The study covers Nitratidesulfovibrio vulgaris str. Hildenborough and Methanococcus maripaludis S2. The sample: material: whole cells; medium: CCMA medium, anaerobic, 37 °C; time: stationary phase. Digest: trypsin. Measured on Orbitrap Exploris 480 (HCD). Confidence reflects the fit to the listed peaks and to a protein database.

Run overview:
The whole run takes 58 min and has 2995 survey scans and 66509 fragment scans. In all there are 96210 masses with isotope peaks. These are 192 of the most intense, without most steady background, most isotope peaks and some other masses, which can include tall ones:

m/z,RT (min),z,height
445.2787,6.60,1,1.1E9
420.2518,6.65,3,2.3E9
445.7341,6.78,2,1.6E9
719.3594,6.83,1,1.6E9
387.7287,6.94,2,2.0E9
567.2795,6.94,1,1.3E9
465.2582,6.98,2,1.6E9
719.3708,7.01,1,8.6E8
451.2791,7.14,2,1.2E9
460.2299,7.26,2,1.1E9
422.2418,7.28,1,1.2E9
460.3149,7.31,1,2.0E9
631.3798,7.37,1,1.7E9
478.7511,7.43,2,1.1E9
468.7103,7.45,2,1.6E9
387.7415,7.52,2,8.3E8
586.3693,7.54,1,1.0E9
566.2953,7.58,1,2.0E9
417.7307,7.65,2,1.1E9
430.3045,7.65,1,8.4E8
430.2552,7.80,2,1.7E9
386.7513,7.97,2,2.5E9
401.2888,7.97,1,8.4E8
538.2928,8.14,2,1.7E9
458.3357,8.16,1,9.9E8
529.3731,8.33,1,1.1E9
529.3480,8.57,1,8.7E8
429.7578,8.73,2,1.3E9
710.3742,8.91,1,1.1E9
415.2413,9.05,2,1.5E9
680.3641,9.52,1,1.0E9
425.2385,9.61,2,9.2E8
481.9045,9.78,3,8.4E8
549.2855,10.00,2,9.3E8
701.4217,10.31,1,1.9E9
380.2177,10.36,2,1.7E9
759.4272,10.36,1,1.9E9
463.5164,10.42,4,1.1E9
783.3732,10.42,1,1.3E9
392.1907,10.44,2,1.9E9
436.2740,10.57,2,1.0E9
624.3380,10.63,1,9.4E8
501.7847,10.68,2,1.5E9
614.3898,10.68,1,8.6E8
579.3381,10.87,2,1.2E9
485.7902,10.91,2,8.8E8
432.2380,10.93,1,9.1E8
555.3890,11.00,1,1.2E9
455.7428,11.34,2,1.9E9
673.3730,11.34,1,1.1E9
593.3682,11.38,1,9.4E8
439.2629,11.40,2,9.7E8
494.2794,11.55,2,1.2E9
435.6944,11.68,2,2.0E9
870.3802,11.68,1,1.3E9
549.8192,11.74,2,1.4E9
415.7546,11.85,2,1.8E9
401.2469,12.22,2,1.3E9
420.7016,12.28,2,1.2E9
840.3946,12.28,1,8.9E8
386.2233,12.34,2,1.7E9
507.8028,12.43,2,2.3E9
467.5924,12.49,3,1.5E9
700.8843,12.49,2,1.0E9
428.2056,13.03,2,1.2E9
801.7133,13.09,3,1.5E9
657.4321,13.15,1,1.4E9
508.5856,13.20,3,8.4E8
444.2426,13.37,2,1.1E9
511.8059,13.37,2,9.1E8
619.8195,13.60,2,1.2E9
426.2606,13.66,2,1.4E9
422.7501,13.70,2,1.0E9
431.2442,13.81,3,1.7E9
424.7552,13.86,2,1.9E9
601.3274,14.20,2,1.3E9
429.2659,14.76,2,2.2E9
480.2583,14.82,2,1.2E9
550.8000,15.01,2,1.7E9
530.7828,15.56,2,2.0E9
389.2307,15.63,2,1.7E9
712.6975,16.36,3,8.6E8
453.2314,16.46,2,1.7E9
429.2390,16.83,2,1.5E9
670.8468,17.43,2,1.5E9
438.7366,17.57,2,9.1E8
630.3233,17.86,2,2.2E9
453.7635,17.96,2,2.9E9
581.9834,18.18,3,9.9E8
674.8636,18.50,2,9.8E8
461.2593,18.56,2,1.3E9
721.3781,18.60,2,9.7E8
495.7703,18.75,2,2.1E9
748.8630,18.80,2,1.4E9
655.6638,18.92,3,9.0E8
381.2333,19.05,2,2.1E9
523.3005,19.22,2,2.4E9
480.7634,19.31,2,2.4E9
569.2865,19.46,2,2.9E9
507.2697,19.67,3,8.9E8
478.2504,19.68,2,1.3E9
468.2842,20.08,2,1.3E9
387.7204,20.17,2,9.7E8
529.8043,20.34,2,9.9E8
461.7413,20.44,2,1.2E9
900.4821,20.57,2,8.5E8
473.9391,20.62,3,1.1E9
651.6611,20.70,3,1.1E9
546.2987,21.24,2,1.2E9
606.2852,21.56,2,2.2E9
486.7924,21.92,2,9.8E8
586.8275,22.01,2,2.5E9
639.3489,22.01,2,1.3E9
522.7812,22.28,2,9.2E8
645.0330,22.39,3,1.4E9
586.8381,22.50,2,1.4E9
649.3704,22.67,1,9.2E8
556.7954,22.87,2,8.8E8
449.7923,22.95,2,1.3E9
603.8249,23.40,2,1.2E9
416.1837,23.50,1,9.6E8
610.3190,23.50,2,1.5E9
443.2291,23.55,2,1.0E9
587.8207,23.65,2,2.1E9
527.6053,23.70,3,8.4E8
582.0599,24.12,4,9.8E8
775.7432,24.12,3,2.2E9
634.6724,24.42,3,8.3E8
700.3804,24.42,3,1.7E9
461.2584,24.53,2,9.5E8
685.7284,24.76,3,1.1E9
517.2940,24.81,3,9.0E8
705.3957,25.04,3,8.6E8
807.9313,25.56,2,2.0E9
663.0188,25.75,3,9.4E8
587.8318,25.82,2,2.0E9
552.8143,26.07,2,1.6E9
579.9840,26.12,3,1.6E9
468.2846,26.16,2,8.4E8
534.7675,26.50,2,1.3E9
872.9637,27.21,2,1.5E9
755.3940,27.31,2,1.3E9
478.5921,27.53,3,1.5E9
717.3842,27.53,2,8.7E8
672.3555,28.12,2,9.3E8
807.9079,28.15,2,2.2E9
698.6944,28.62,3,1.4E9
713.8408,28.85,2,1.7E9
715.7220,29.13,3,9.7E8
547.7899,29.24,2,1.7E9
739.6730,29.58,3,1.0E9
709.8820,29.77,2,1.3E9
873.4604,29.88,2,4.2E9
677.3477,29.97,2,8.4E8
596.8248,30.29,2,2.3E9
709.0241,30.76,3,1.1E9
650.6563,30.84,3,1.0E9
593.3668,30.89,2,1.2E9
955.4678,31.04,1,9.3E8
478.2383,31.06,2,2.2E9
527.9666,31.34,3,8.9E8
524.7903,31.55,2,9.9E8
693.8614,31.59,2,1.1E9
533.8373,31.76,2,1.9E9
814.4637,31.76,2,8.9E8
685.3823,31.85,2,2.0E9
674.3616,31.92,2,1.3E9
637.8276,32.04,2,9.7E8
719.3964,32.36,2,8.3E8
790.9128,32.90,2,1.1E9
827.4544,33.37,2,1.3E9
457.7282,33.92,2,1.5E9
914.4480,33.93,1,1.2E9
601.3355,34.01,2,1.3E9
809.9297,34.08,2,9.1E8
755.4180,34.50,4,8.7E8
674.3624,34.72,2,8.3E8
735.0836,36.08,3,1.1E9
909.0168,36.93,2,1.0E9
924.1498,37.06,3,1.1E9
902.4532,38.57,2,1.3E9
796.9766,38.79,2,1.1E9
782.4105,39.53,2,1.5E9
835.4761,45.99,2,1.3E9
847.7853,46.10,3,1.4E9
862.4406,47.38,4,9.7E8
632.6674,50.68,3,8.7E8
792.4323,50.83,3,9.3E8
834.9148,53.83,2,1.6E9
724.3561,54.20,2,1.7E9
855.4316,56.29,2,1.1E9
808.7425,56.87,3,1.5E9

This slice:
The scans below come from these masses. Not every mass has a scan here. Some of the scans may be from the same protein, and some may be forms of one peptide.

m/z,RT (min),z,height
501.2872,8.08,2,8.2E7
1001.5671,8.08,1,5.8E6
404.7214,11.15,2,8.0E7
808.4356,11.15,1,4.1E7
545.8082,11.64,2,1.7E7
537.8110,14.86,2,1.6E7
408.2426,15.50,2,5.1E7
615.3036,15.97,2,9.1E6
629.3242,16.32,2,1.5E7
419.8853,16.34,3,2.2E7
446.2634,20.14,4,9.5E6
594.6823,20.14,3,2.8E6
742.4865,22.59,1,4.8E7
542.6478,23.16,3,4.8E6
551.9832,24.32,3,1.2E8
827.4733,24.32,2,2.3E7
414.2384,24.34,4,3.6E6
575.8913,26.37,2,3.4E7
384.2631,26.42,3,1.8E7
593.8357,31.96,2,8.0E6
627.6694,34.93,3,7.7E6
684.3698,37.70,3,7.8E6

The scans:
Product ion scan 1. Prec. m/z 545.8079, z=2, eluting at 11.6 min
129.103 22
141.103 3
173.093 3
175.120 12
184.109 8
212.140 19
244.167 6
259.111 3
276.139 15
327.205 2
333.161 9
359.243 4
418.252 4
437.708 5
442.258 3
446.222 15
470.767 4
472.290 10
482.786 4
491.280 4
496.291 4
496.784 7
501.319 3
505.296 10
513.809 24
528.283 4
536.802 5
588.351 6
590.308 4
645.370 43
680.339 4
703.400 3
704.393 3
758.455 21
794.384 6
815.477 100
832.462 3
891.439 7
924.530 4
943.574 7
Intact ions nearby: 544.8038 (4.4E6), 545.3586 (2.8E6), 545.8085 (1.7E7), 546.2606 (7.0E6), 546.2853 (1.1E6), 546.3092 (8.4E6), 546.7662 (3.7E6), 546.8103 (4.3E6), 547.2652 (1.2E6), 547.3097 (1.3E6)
Candidate: M[Oxidation]KGLGSNIVR
Posterior probability: 0.99
Peak assignments: 175.120 (y_1) | 212.140 (b_2-CH4SO) | 259.111 (b_2-NH3) | 276.139 (b_2) | 327.205 (int(NIV)) | 333.161 (b_3) | 472.290 (y_9++) | 501.319 (y_4) | 513.809 (prec-CH4SO++) | 536.802 (prec-H2O++) | 588.351 (y_5) | 645.370 (y_6) | 758.455 (y_7) | 815.477 (y_8) | 943.574 (y_9)

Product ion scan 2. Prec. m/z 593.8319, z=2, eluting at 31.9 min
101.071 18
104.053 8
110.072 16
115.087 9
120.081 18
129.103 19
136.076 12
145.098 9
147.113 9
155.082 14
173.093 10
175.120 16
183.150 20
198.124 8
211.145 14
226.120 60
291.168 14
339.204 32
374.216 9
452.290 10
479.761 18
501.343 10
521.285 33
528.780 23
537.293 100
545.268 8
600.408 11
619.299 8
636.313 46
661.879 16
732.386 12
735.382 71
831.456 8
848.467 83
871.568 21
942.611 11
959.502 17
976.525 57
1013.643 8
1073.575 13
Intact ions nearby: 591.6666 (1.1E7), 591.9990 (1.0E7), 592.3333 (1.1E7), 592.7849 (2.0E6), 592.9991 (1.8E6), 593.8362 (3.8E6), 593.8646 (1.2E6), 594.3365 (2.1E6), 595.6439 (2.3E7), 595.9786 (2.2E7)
Candidate: LPQLVDFAQR
Posterior probability: 0.90
Peak assignments: 101.071 (imm(Q)) | 120.081 (imm(F)) | 175.120 (y_1) | 183.150 (a_2) | 198.124 (int(PQ-CO)) | 211.145 (b_2) | 226.120 (int(PQ)) | 339.204 (b_3) | 374.216 (y_3) | 452.290 (b_4) | 479.761 (y_8-H2O++) | 521.285 (y_4) | 528.780 (y_9-NH3++) | 537.293 (y_9++) | 636.313 (y_5) | 735.382 (y_6) | 848.467 (y_7) | 959.502 (y_8-NH3) | 976.525 (y_8) | 1073.575 (y_9)

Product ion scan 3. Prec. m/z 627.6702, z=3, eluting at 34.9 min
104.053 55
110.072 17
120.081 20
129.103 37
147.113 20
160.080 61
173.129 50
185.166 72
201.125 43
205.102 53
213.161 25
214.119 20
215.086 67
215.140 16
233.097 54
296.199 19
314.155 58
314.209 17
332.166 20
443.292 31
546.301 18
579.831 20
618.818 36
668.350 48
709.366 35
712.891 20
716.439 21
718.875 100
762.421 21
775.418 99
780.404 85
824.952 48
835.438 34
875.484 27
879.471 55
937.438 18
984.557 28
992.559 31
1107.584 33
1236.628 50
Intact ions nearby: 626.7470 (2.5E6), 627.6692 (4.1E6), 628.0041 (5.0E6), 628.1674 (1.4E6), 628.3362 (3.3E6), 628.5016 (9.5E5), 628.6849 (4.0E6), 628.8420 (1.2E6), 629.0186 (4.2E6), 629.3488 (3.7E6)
Candidate: MTVLTVEDLVAYRQDK
Posterior probability: 0.99
Peak assignments: 104.053 (imm(M)) | 129.103 (y_1-H2O) | 147.113 (y_1) | 173.129 (int(TV-CO)) | 185.166 (int(VL-CO)) | 201.125 (int(TV)) | 205.102 (a_2) | 213.161 (int(VL)) | 215.086 (b_2-H2O) | 215.140 (int(LT)) | 233.097 (b_2) | 296.199 (int(TVL-H2O)) | 314.155 (b_3-H2O) | 314.209 (int(TVL)) | 332.166 (b_3) | 546.301 (b_5) | 618.818 (y_10++) | 668.350 (y_11++) | 709.366 (y_5) | 718.875 (y_12++) | 775.418 (y_13++) | 780.404 (y_6) | 824.952 (y_14++) | 875.484 (y_15++) | 879.471 (y_7) | 992.559 (y_8) | 1107.584 (y_9) | 1236.628 (y_10)

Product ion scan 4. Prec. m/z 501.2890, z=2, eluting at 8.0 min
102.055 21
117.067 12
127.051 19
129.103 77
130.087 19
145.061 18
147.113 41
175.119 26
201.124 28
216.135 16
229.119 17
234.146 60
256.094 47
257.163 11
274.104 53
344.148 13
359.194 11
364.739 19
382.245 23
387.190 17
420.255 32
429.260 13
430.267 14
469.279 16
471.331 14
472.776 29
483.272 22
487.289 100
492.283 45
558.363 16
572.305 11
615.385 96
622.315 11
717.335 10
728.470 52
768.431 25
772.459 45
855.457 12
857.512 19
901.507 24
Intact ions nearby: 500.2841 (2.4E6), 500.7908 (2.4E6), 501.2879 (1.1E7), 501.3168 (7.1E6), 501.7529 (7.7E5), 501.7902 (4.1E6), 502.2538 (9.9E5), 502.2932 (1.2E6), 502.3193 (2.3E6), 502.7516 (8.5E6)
Candidate: GSEIKGPVSK
Posterior probability: 0.99
Peak assignments: 102.055 (imm(E)) | 117.067 (a_2) | 127.051 (b_2-H2O) | 129.103 (y_1-H2O) | 130.087 (y_1-NH3) | 145.061 (b_2) | 147.113 (y_1) | 216.135 (y_2-H2O) | 234.146 (y_2) | 256.094 (b_3-H2O) | 274.104 (b_3) | 359.194 (a_4) | 364.739 (y_7++) | 382.245 (int(KGPV)) | 387.190 (b_4) | 420.255 (y_8-H2O++) | 429.260 (y_8++) | 430.267 (y_4) | 469.279 (y_5-H2O) | 472.776 (y_9++) | 487.289 (y_5) | 492.283 (prec-H2O++) | 572.305 (b_6) | 615.385 (y_6) | 728.470 (y_7) | 768.431 (b_8) | 855.457 (b_9) | 857.512 (y_8)

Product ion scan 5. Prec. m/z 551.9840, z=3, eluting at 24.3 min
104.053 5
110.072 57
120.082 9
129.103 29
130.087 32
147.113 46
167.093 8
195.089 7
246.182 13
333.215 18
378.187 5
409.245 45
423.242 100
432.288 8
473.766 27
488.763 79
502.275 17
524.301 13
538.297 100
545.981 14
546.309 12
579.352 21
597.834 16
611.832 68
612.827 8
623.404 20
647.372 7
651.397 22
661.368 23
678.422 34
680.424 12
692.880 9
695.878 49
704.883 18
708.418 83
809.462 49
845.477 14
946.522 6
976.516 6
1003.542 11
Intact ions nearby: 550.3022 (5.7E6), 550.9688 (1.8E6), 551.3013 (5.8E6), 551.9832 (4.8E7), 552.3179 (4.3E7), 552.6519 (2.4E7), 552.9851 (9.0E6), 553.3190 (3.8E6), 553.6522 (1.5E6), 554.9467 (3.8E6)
Candidate: RLPAGGVGHMVFVSVK
Posterior probability: 0.99
Peak assignments: 104.053 (imm(M)) | 110.072 (imm(H)) | 120.082 (imm(F)) | 129.103 (y_1-H2O) | 130.087 (y_1-NH3) | 147.113 (y_1) | 167.093 (int(GH-CO)) | 195.089 (int(GH)) | 246.182 (y_2) | 333.215 (y_3) | 378.187 (int(MVF)) | 423.242 (b_9++) | 432.288 (y_4) | 473.766 (y_8++) | 488.763 (b_10++) | 502.275 (y_9++) | 538.297 (b_11++) | 545.981 (prec-H2O+++) | 546.309 (prec-NH3+++) | 579.352 (y_5) | 611.832 (b_12++) | 623.404 (a_7) | 651.397 (b_7) | 661.368 (b_13++) | 678.422 (y_6) | 680.424 (a_8) | 692.880 (y_14++) | 695.878 (b_14-H2O++) | 704.883 (b_14++) | 708.418 (b_8) | 809.462 (y_7) | 845.477 (b_9) | 946.522 (y_8) | 976.516 (b_10) | 1003.542 (y_9)

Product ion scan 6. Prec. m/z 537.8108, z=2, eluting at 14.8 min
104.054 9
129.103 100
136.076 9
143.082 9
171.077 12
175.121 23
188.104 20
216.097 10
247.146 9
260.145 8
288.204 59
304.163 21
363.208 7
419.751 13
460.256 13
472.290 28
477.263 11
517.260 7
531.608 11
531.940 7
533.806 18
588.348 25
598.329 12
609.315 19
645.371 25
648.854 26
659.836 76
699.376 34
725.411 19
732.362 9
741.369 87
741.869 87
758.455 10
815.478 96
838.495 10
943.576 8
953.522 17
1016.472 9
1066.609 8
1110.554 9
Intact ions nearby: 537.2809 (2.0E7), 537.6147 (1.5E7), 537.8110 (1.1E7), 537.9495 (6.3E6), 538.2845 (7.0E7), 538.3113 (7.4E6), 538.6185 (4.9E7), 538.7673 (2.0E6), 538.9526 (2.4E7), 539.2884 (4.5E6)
Relative to scan 1, the neutral mass is about 15.99 Da lighter. The peaks in common include scan 1's y_1, y_5, y_6, y_7, y_8, y_9 and y_9++. Moved by the same mass: scan 1's b_2 to 260.145.
Candidate: MKGLGSNIVR
Posterior probability: 0.99
Peak assignments: 104.054 (imm(M)) | 175.121 (y_1) | 260.145 (b_2) | 472.290 (y_9++) | 588.348 (y_5) | 645.371 (y_6) | 758.455 (y_7) | 815.478 (y_8) | 943.576 (y_9)
Likely also present: NTTTEIDLHKGDLR/3 at m/z 538.29, with 216.097 (b_2) | 288.204 (y_2) | 460.256 (y_4) | 725.411 (y_6) | 838.495 (y_7) | 953.522 (y_8) | 1066.609 (y_9)

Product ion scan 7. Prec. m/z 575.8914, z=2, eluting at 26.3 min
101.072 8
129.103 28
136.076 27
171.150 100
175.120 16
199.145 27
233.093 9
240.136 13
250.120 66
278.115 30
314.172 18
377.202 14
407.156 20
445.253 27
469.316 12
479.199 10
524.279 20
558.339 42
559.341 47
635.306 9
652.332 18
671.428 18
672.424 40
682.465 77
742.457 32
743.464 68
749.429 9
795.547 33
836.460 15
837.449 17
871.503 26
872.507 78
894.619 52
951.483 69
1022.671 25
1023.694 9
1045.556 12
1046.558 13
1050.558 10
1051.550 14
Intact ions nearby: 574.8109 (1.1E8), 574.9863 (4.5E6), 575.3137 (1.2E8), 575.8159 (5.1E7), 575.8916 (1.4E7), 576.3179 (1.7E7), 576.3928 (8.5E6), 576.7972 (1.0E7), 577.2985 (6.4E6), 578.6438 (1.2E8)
Candidate: KQVLPAIIIR
Posterior probability: 0.99
Peak assignments: 101.072 (imm(Q)) | 175.120 (y_1) | 240.136 (b_2-NH3) | 469.316 (b_4) | 682.465 (y_6) | 795.547 (y_7) | 894.619 (y_8) | 1022.671 (y_9)
Likely also present: NYEAILAQAR/2 at m/z 574.81, with 278.115 (b_2) | 407.156 (b_3) | 445.253 (y_4) | 558.339 (y_5) | 671.428 (y_6) | 742.457 (y_7) | 871.503 (y_8)

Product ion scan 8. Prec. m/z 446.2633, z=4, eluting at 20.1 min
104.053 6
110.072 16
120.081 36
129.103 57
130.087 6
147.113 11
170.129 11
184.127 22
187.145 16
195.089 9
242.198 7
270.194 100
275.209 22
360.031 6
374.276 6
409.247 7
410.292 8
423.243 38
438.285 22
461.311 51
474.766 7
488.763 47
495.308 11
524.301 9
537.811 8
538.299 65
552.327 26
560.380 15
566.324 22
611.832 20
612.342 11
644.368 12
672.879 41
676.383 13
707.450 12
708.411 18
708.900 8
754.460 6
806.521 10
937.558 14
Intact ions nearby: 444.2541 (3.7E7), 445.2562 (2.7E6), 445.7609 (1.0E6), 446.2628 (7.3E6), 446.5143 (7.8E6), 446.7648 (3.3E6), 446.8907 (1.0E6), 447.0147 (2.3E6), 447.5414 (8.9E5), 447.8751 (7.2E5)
Relative to scan 5, this peptide measures about 128.09 Da heavier. The peaks in common include scan 5's b_8, b_9++, b_10++, b_11++, b_12++ and y_1. Moved by the same mass: that scan's y_2 to 374.276 (y_3 here), y_3 to 461.311 (y_4 here), y_4 to 560.380 (y_5 here), y_5 to 707.450 (y_6 here), y_6 to 806.521 (y_7 here).
Candidate: RLPAGGVGHMVFVSVKK
Posterior probability: 0.99
Peak assignments: 104.053 (imm(M)) | 110.072 (imm(H)) | 120.081 (imm(F)) | 129.103 (y_1-H2O) | 130.087 (y_1-NH3) | 147.113 (y_1) | 184.127 (b_3++) | 195.089 (int(GH)) | 242.198 (a_2) | 270.194 (b_2) | 275.209 (y_2) | 374.276 (y_3) | 410.292 (a_4) | 423.243 (b_9++) | 438.285 (b_4) | 461.311 (y_4) | 488.763 (b_10++) | 495.308 (b_5) | 537.811 (y_9++) | 538.299 (b_11++) | 552.327 (b_6) | 560.380 (y_5) | 566.324 (y_10++) | 611.832 (b_12++) | 644.368 (y_12++) | 672.879 (y_13++) | 707.450 (y_6) | 708.411 (b_8) | 806.521 (y_7) | 937.558 (y_8)

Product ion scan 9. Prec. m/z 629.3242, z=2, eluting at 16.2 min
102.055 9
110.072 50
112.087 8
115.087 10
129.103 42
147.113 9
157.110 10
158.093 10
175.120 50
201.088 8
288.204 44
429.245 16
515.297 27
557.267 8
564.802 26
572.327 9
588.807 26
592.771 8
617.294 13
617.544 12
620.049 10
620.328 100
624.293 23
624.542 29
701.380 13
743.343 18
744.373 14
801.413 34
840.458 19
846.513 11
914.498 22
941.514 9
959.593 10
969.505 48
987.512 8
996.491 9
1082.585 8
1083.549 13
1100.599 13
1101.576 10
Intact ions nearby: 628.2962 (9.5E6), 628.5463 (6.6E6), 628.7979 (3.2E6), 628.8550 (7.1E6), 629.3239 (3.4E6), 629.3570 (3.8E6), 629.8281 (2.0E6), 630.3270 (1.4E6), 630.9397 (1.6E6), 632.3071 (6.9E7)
Candidate: EAAERWPGVSR
Posterior probability: 0.99
Peak assignments: 102.055 (a_1) | 112.087 (imm(R-NH3)) | 157.110 (y_1-H2O) | 158.093 (y_1-NH3) | 175.120 (y_1) | 201.088 (b_2) | 429.245 (y_7++) | 515.297 (y_5) | 557.267 (b_5) | 564.802 (y_10++) | 701.380 (y_6) | 743.343 (b_6) | 840.458 (y_7-NH3) | 969.505 (y_8-NH3) | 996.491 (b_9)

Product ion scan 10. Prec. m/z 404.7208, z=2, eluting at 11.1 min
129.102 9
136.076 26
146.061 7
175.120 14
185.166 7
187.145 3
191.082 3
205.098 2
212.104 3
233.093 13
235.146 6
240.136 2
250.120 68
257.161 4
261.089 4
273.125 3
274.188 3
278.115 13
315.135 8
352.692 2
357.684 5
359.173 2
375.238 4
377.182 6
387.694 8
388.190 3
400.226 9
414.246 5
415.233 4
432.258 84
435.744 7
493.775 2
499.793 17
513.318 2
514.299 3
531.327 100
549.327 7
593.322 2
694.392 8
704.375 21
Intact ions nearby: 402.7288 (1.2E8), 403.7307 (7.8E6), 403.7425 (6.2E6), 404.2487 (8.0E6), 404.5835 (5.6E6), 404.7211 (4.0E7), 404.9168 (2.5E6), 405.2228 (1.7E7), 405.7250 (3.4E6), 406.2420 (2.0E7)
Candidate: NYVGTVR
Posterior probability: 0.99
Peak assignments: 136.076 (imm(Y)) | 175.120 (y_1) | 250.120 (a_2) | 257.161 (y_2-NH3) | 261.089 (b_2-NH3) | 274.188 (y_2) | 278.115 (b_2) | 359.173 (b_3-H2O) | 375.238 (y_3) | 377.182 (b_3) | 414.246 (y_4-H2O) | 415.233 (y_4-NH3) | 432.258 (y_4) | 513.318 (y_5-H2O) | 514.299 (y_5-NH3) | 531.327 (y_5) | 694.392 (y_6)

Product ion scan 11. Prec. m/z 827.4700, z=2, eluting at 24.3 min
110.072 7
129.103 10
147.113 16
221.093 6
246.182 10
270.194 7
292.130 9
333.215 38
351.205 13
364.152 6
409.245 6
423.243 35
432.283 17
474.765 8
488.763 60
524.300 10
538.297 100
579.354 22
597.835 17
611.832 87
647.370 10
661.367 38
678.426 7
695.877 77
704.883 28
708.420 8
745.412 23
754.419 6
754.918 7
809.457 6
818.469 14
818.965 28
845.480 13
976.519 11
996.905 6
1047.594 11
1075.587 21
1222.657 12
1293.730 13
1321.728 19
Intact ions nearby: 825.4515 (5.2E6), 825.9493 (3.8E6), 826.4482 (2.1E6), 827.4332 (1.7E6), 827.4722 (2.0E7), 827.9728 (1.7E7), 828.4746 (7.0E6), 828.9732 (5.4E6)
Same neutral mass as scan 5, in a different charge state and at about the same time. The peaks in common include that scan's b_14++, y_1, y_2, y_3, y_4, y_5, y_6 and y_7.
Candidate: RLPAGGVGHMVFVSVK
Posterior probability: 0.99
Peak assignments: 110.072 (imm(H)) | 129.103 (y_1-H2O) | 147.113 (y_1) | 246.182 (y_2) | 270.194 (b_2) | 333.215 (y_3) | 423.243 (b_9++) | 432.283 (y_4) | 488.763 (b_10++) | 538.297 (b_11++) | 579.354 (y_5) | 611.832 (b_12++) | 661.367 (b_13++) | 678.426 (y_6) | 695.877 (b_14-H2O++) | 704.883 (b_14++) | 708.420 (b_8) | 745.412 (b_15-H2O++) | 754.419 (b_15++) | 754.918 (b_15++ isotope) | 809.457 (y_7) | 818.469 (prec-H2O++) | 818.965 (prec-NH3++) | 845.480 (b_9) | 976.519 (b_10) | 1047.594 (a_11) | 1075.587 (b_11) | 1222.657 (b_12) | 1293.730 (a_13) | 1321.728 (b_13)

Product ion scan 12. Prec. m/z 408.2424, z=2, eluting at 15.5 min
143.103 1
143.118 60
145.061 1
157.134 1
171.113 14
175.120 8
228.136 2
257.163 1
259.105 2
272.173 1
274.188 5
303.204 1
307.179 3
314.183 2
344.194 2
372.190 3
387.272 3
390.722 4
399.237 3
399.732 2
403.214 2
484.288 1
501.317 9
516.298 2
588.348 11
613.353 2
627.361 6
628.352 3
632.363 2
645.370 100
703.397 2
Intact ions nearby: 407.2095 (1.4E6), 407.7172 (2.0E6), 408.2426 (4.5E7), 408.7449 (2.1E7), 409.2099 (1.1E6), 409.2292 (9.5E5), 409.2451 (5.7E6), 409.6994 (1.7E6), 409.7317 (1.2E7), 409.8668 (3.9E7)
Relative to scan 6, this peptide measures about 259.14 Da lighter. Recurring here: scan 6's y_1, y_5 and y_6.
Candidate: GLGSNIVR
Posterior probability: 0.99
Peak assignments: 143.118 (a_2) | 145.061 (int(GS)) | 171.113 (b_2) | 175.120 (y_1) | 228.136 (b_3) | 257.163 (y_2-NH3) | 259.105 (int(GSN)) | 274.188 (y_2) | 314.183 (y_6-H2O++) | 372.190 (int(LGSN)) | 387.272 (y_3) | 399.237 (prec-H2O++) | 399.732 (prec-NH3++) | 484.288 (y_4-NH3) | 501.317 (y_4) | 588.348 (y_5) | 627.361 (y_6-H2O) | 645.370 (y_6)

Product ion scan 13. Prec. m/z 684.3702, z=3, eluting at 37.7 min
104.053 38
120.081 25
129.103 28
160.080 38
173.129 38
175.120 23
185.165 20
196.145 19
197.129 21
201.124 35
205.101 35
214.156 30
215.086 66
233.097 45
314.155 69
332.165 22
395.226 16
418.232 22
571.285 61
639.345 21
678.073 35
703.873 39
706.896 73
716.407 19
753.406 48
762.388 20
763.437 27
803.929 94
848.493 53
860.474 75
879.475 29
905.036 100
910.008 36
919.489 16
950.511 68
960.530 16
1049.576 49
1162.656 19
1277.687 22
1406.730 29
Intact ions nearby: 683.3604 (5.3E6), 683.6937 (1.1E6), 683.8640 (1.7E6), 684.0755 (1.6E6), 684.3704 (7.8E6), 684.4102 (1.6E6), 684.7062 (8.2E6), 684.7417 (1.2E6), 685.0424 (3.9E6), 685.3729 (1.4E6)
Compared with scan 3, this peptide measures about 170.10 Da heavier. Shared peaks include that scan's b_2 and b_3. Shifted by that mass: scan 3's y_5 to 879.475 (y_7 here), y_6 to 950.511 (y_8 here), y_7 to 1049.576 (y_9 here), y_8 to 1162.656 (y_10 here), y_9 to 1277.687 (y_11 here).
Candidate: MTVLTVEDLVAYRQDKGL
Posterior probability: 0.99
Peak assignments: 104.053 (imm(M)) | 173.129 (int(TV-CO)) | 201.124 (int(TV)) | 205.101 (a_2) | 215.086 (b_2-H2O) | 233.097 (b_2) | 314.155 (b_3-H2O) | 332.165 (b_3) | 639.345 (y_11++) | 703.873 (y_12++) | 716.407 (y_6) | 753.406 (y_13++) | 803.929 (y_14++) | 860.474 (y_15++) | 879.475 (y_7) | 910.008 (y_16++) | 950.511 (y_8) | 960.530 (y_17++) | 1049.576 (y_9) | 1162.656 (y_10) | 1277.687 (y_11) | 1406.730 (y_12)

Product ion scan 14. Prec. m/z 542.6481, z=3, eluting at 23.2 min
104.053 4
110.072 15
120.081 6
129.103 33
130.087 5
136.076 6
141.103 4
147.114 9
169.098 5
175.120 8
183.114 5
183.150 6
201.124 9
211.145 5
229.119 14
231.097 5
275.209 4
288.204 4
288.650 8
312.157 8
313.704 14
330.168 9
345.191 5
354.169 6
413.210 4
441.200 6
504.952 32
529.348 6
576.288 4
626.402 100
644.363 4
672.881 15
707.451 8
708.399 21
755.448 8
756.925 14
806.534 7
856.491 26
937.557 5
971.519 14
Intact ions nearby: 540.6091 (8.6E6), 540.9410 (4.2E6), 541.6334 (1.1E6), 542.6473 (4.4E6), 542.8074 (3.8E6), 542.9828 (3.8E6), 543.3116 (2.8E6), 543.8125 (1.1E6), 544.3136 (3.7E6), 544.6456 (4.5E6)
Compared with scan 8, the neutral mass is about 156.10 Da lighter. Recurring here: scan 8's y_1, y_2, y_6, y_8, y_12++ and y_13++. Shifted by that mass, divided by the ion's charge: that scan's b_9++ to 345.191 (b_8++ here).
Candidate: LPAGGVGHMVFVSVKK
Posterior probability: 0.99
Peak assignments: 104.053 (imm(M)) | 110.072 (imm(H)) | 120.081 (imm(F)) | 129.103 (y_1-H2O) | 130.087 (y_1-NH3) | 147.114 (y_1) | 183.150 (a_2) | 211.145 (b_2) | 275.209 (y_2) | 345.191 (b_8++) | 504.952 (y_15+++) | 644.363 (y_12++) | 672.881 (y_13++) | 707.451 (y_6) | 708.399 (y_14++) | 756.925 (y_15++) | 937.557 (y_8)

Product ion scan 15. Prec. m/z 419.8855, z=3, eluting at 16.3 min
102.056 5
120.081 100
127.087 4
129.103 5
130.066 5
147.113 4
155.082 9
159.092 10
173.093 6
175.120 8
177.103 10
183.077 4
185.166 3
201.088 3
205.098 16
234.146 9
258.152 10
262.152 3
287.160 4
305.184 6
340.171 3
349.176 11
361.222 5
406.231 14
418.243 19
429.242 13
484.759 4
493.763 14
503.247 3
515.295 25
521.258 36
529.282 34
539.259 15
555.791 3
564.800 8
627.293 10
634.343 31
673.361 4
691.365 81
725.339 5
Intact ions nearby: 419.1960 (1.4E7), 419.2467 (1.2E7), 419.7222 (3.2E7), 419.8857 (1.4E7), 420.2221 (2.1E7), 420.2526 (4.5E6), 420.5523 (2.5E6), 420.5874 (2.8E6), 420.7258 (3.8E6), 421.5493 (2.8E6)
Same neutral mass as scan 9, at another charge and at about the same time. The peaks in common include scan 9's b_2, y_1, y_5, y_7++ and y_10++.
Candidate: EAAERWPGVSR
Posterior probability: 0.99
Peak assignments: 102.056 (a_1) | 159.092 (imm(W)) | 173.093 (a_2) | 175.120 (y_1) | 183.077 (b_2-H2O) | 201.088 (b_2) | 258.152 (y_5++) | 262.152 (y_2) | 361.222 (y_3) | 418.243 (y_4) | 429.242 (y_7++) | 484.759 (y_8-H2O++) | 493.763 (y_8++) | 515.295 (y_5) | 529.282 (y_9++) | 539.259 (b_5-H2O) | 555.791 (y_10-H2O++) | 564.800 (y_10++) | 725.339 (b_6-H2O)
Likely also present: FGIDTASK/2 at m/z 419.72, with 147.113 (y_1) | 205.098 (b_2) | 234.146 (y_2) | 305.184 (y_3) | 406.231 (y_4) | 521.258 (y_5) | 634.343 (y_6) | 691.365 (y_7)

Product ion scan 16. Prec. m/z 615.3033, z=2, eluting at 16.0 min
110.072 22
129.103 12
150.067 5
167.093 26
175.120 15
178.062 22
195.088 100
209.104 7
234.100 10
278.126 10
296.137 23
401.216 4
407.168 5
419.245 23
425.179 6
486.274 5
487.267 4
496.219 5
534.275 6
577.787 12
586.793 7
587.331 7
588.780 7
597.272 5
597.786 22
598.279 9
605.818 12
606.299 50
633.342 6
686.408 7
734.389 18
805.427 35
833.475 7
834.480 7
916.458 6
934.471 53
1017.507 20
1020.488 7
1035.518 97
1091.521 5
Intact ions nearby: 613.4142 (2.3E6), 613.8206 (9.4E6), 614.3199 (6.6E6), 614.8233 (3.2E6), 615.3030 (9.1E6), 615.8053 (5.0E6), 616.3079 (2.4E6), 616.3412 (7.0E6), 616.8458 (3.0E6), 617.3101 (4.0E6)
Candidate: GHTEATVDLMR
Posterior probability: 0.99
Peak assignments: 110.072 (imm(H)) | 167.093 (a_2) | 175.120 (y_1) | 195.088 (b_2) | 278.126 (b_3-H2O) | 296.137 (b_3) | 407.168 (b_4-H2O) | 419.245 (y_3) | 425.179 (b_4) | 496.219 (b_5) | 534.275 (y_4) | 577.787 (y_10-H2O++) | 586.793 (y_10++) | 606.299 (prec-H2O++) | 633.342 (y_5) | 734.389 (y_6) | 805.427 (y_7) | 916.458 (y_8-H2O) | 934.471 (y_8) | 1017.507 (y_9-H2O) | 1035.518 (y_9)

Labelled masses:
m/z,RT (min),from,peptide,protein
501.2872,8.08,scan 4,GSEIKGPVSK,rpl14
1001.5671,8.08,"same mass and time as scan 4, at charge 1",GSEIKGPVSK,rpl14
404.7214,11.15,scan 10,NYVGTVR,rpl14
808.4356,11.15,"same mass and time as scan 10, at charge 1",NYVGTVR,rpl14
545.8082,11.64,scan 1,M[Oxidation]KGLGSNIVR,rpl14
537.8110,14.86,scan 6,MKGLGSNIVR,rpl14
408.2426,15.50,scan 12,GLGSNIVR,rpl14
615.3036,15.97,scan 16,GHTEATVDLMR,ribB
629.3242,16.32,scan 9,EAAERWPGVSR,rpl14
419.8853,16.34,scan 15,EAAERWPGVSR,rpl14
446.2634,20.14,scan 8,RLPAGGVGHMVFVSVKK,rpl14
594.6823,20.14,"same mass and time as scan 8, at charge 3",RLPAGGVGHMVFVSVKK,rpl14
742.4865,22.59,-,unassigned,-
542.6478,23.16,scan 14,LPAGGVGHMVFVSVKK,rpl14
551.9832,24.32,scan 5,RLPAGGVGHMVFVSVK,rpl14
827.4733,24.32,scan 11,RLPAGGVGHMVFVSVK,rpl14
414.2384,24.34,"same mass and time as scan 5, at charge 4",RLPAGGVGHMVFVSVK,rpl14
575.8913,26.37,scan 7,KQVLPAIIIR,rpl14
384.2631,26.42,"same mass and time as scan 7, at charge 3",KQVLPAIIIR,rpl14
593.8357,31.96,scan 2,LPQLVDFAQR,ribB
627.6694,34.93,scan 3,MTVLTVEDLVAYRQDK,ribB
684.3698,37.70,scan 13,MTVLTVEDLVAYRQDKGL,ribB

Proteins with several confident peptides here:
- Scans 1, 4, 5, 6, 7, 8, 9, 10, 11, 12, 14 and 15: 9 peptides of Large ribosomal subunit protein uL14 (rpl14, Q6LXE3, Methanococcus maripaludis). These scans cover residues 1-10, 36-59, 66-75 and 106-126 of its 132 residues.
- Scans 2, 3, 13 and 16: 4 peptides of 3,4-dihydroxy-2-butanone 4-phosphate synthase (ribB, Q72B63, Nitratidesulfovibrio vulgaris). These scans cover residues 152-162, 185-194 and 197-214 of its 214 residues.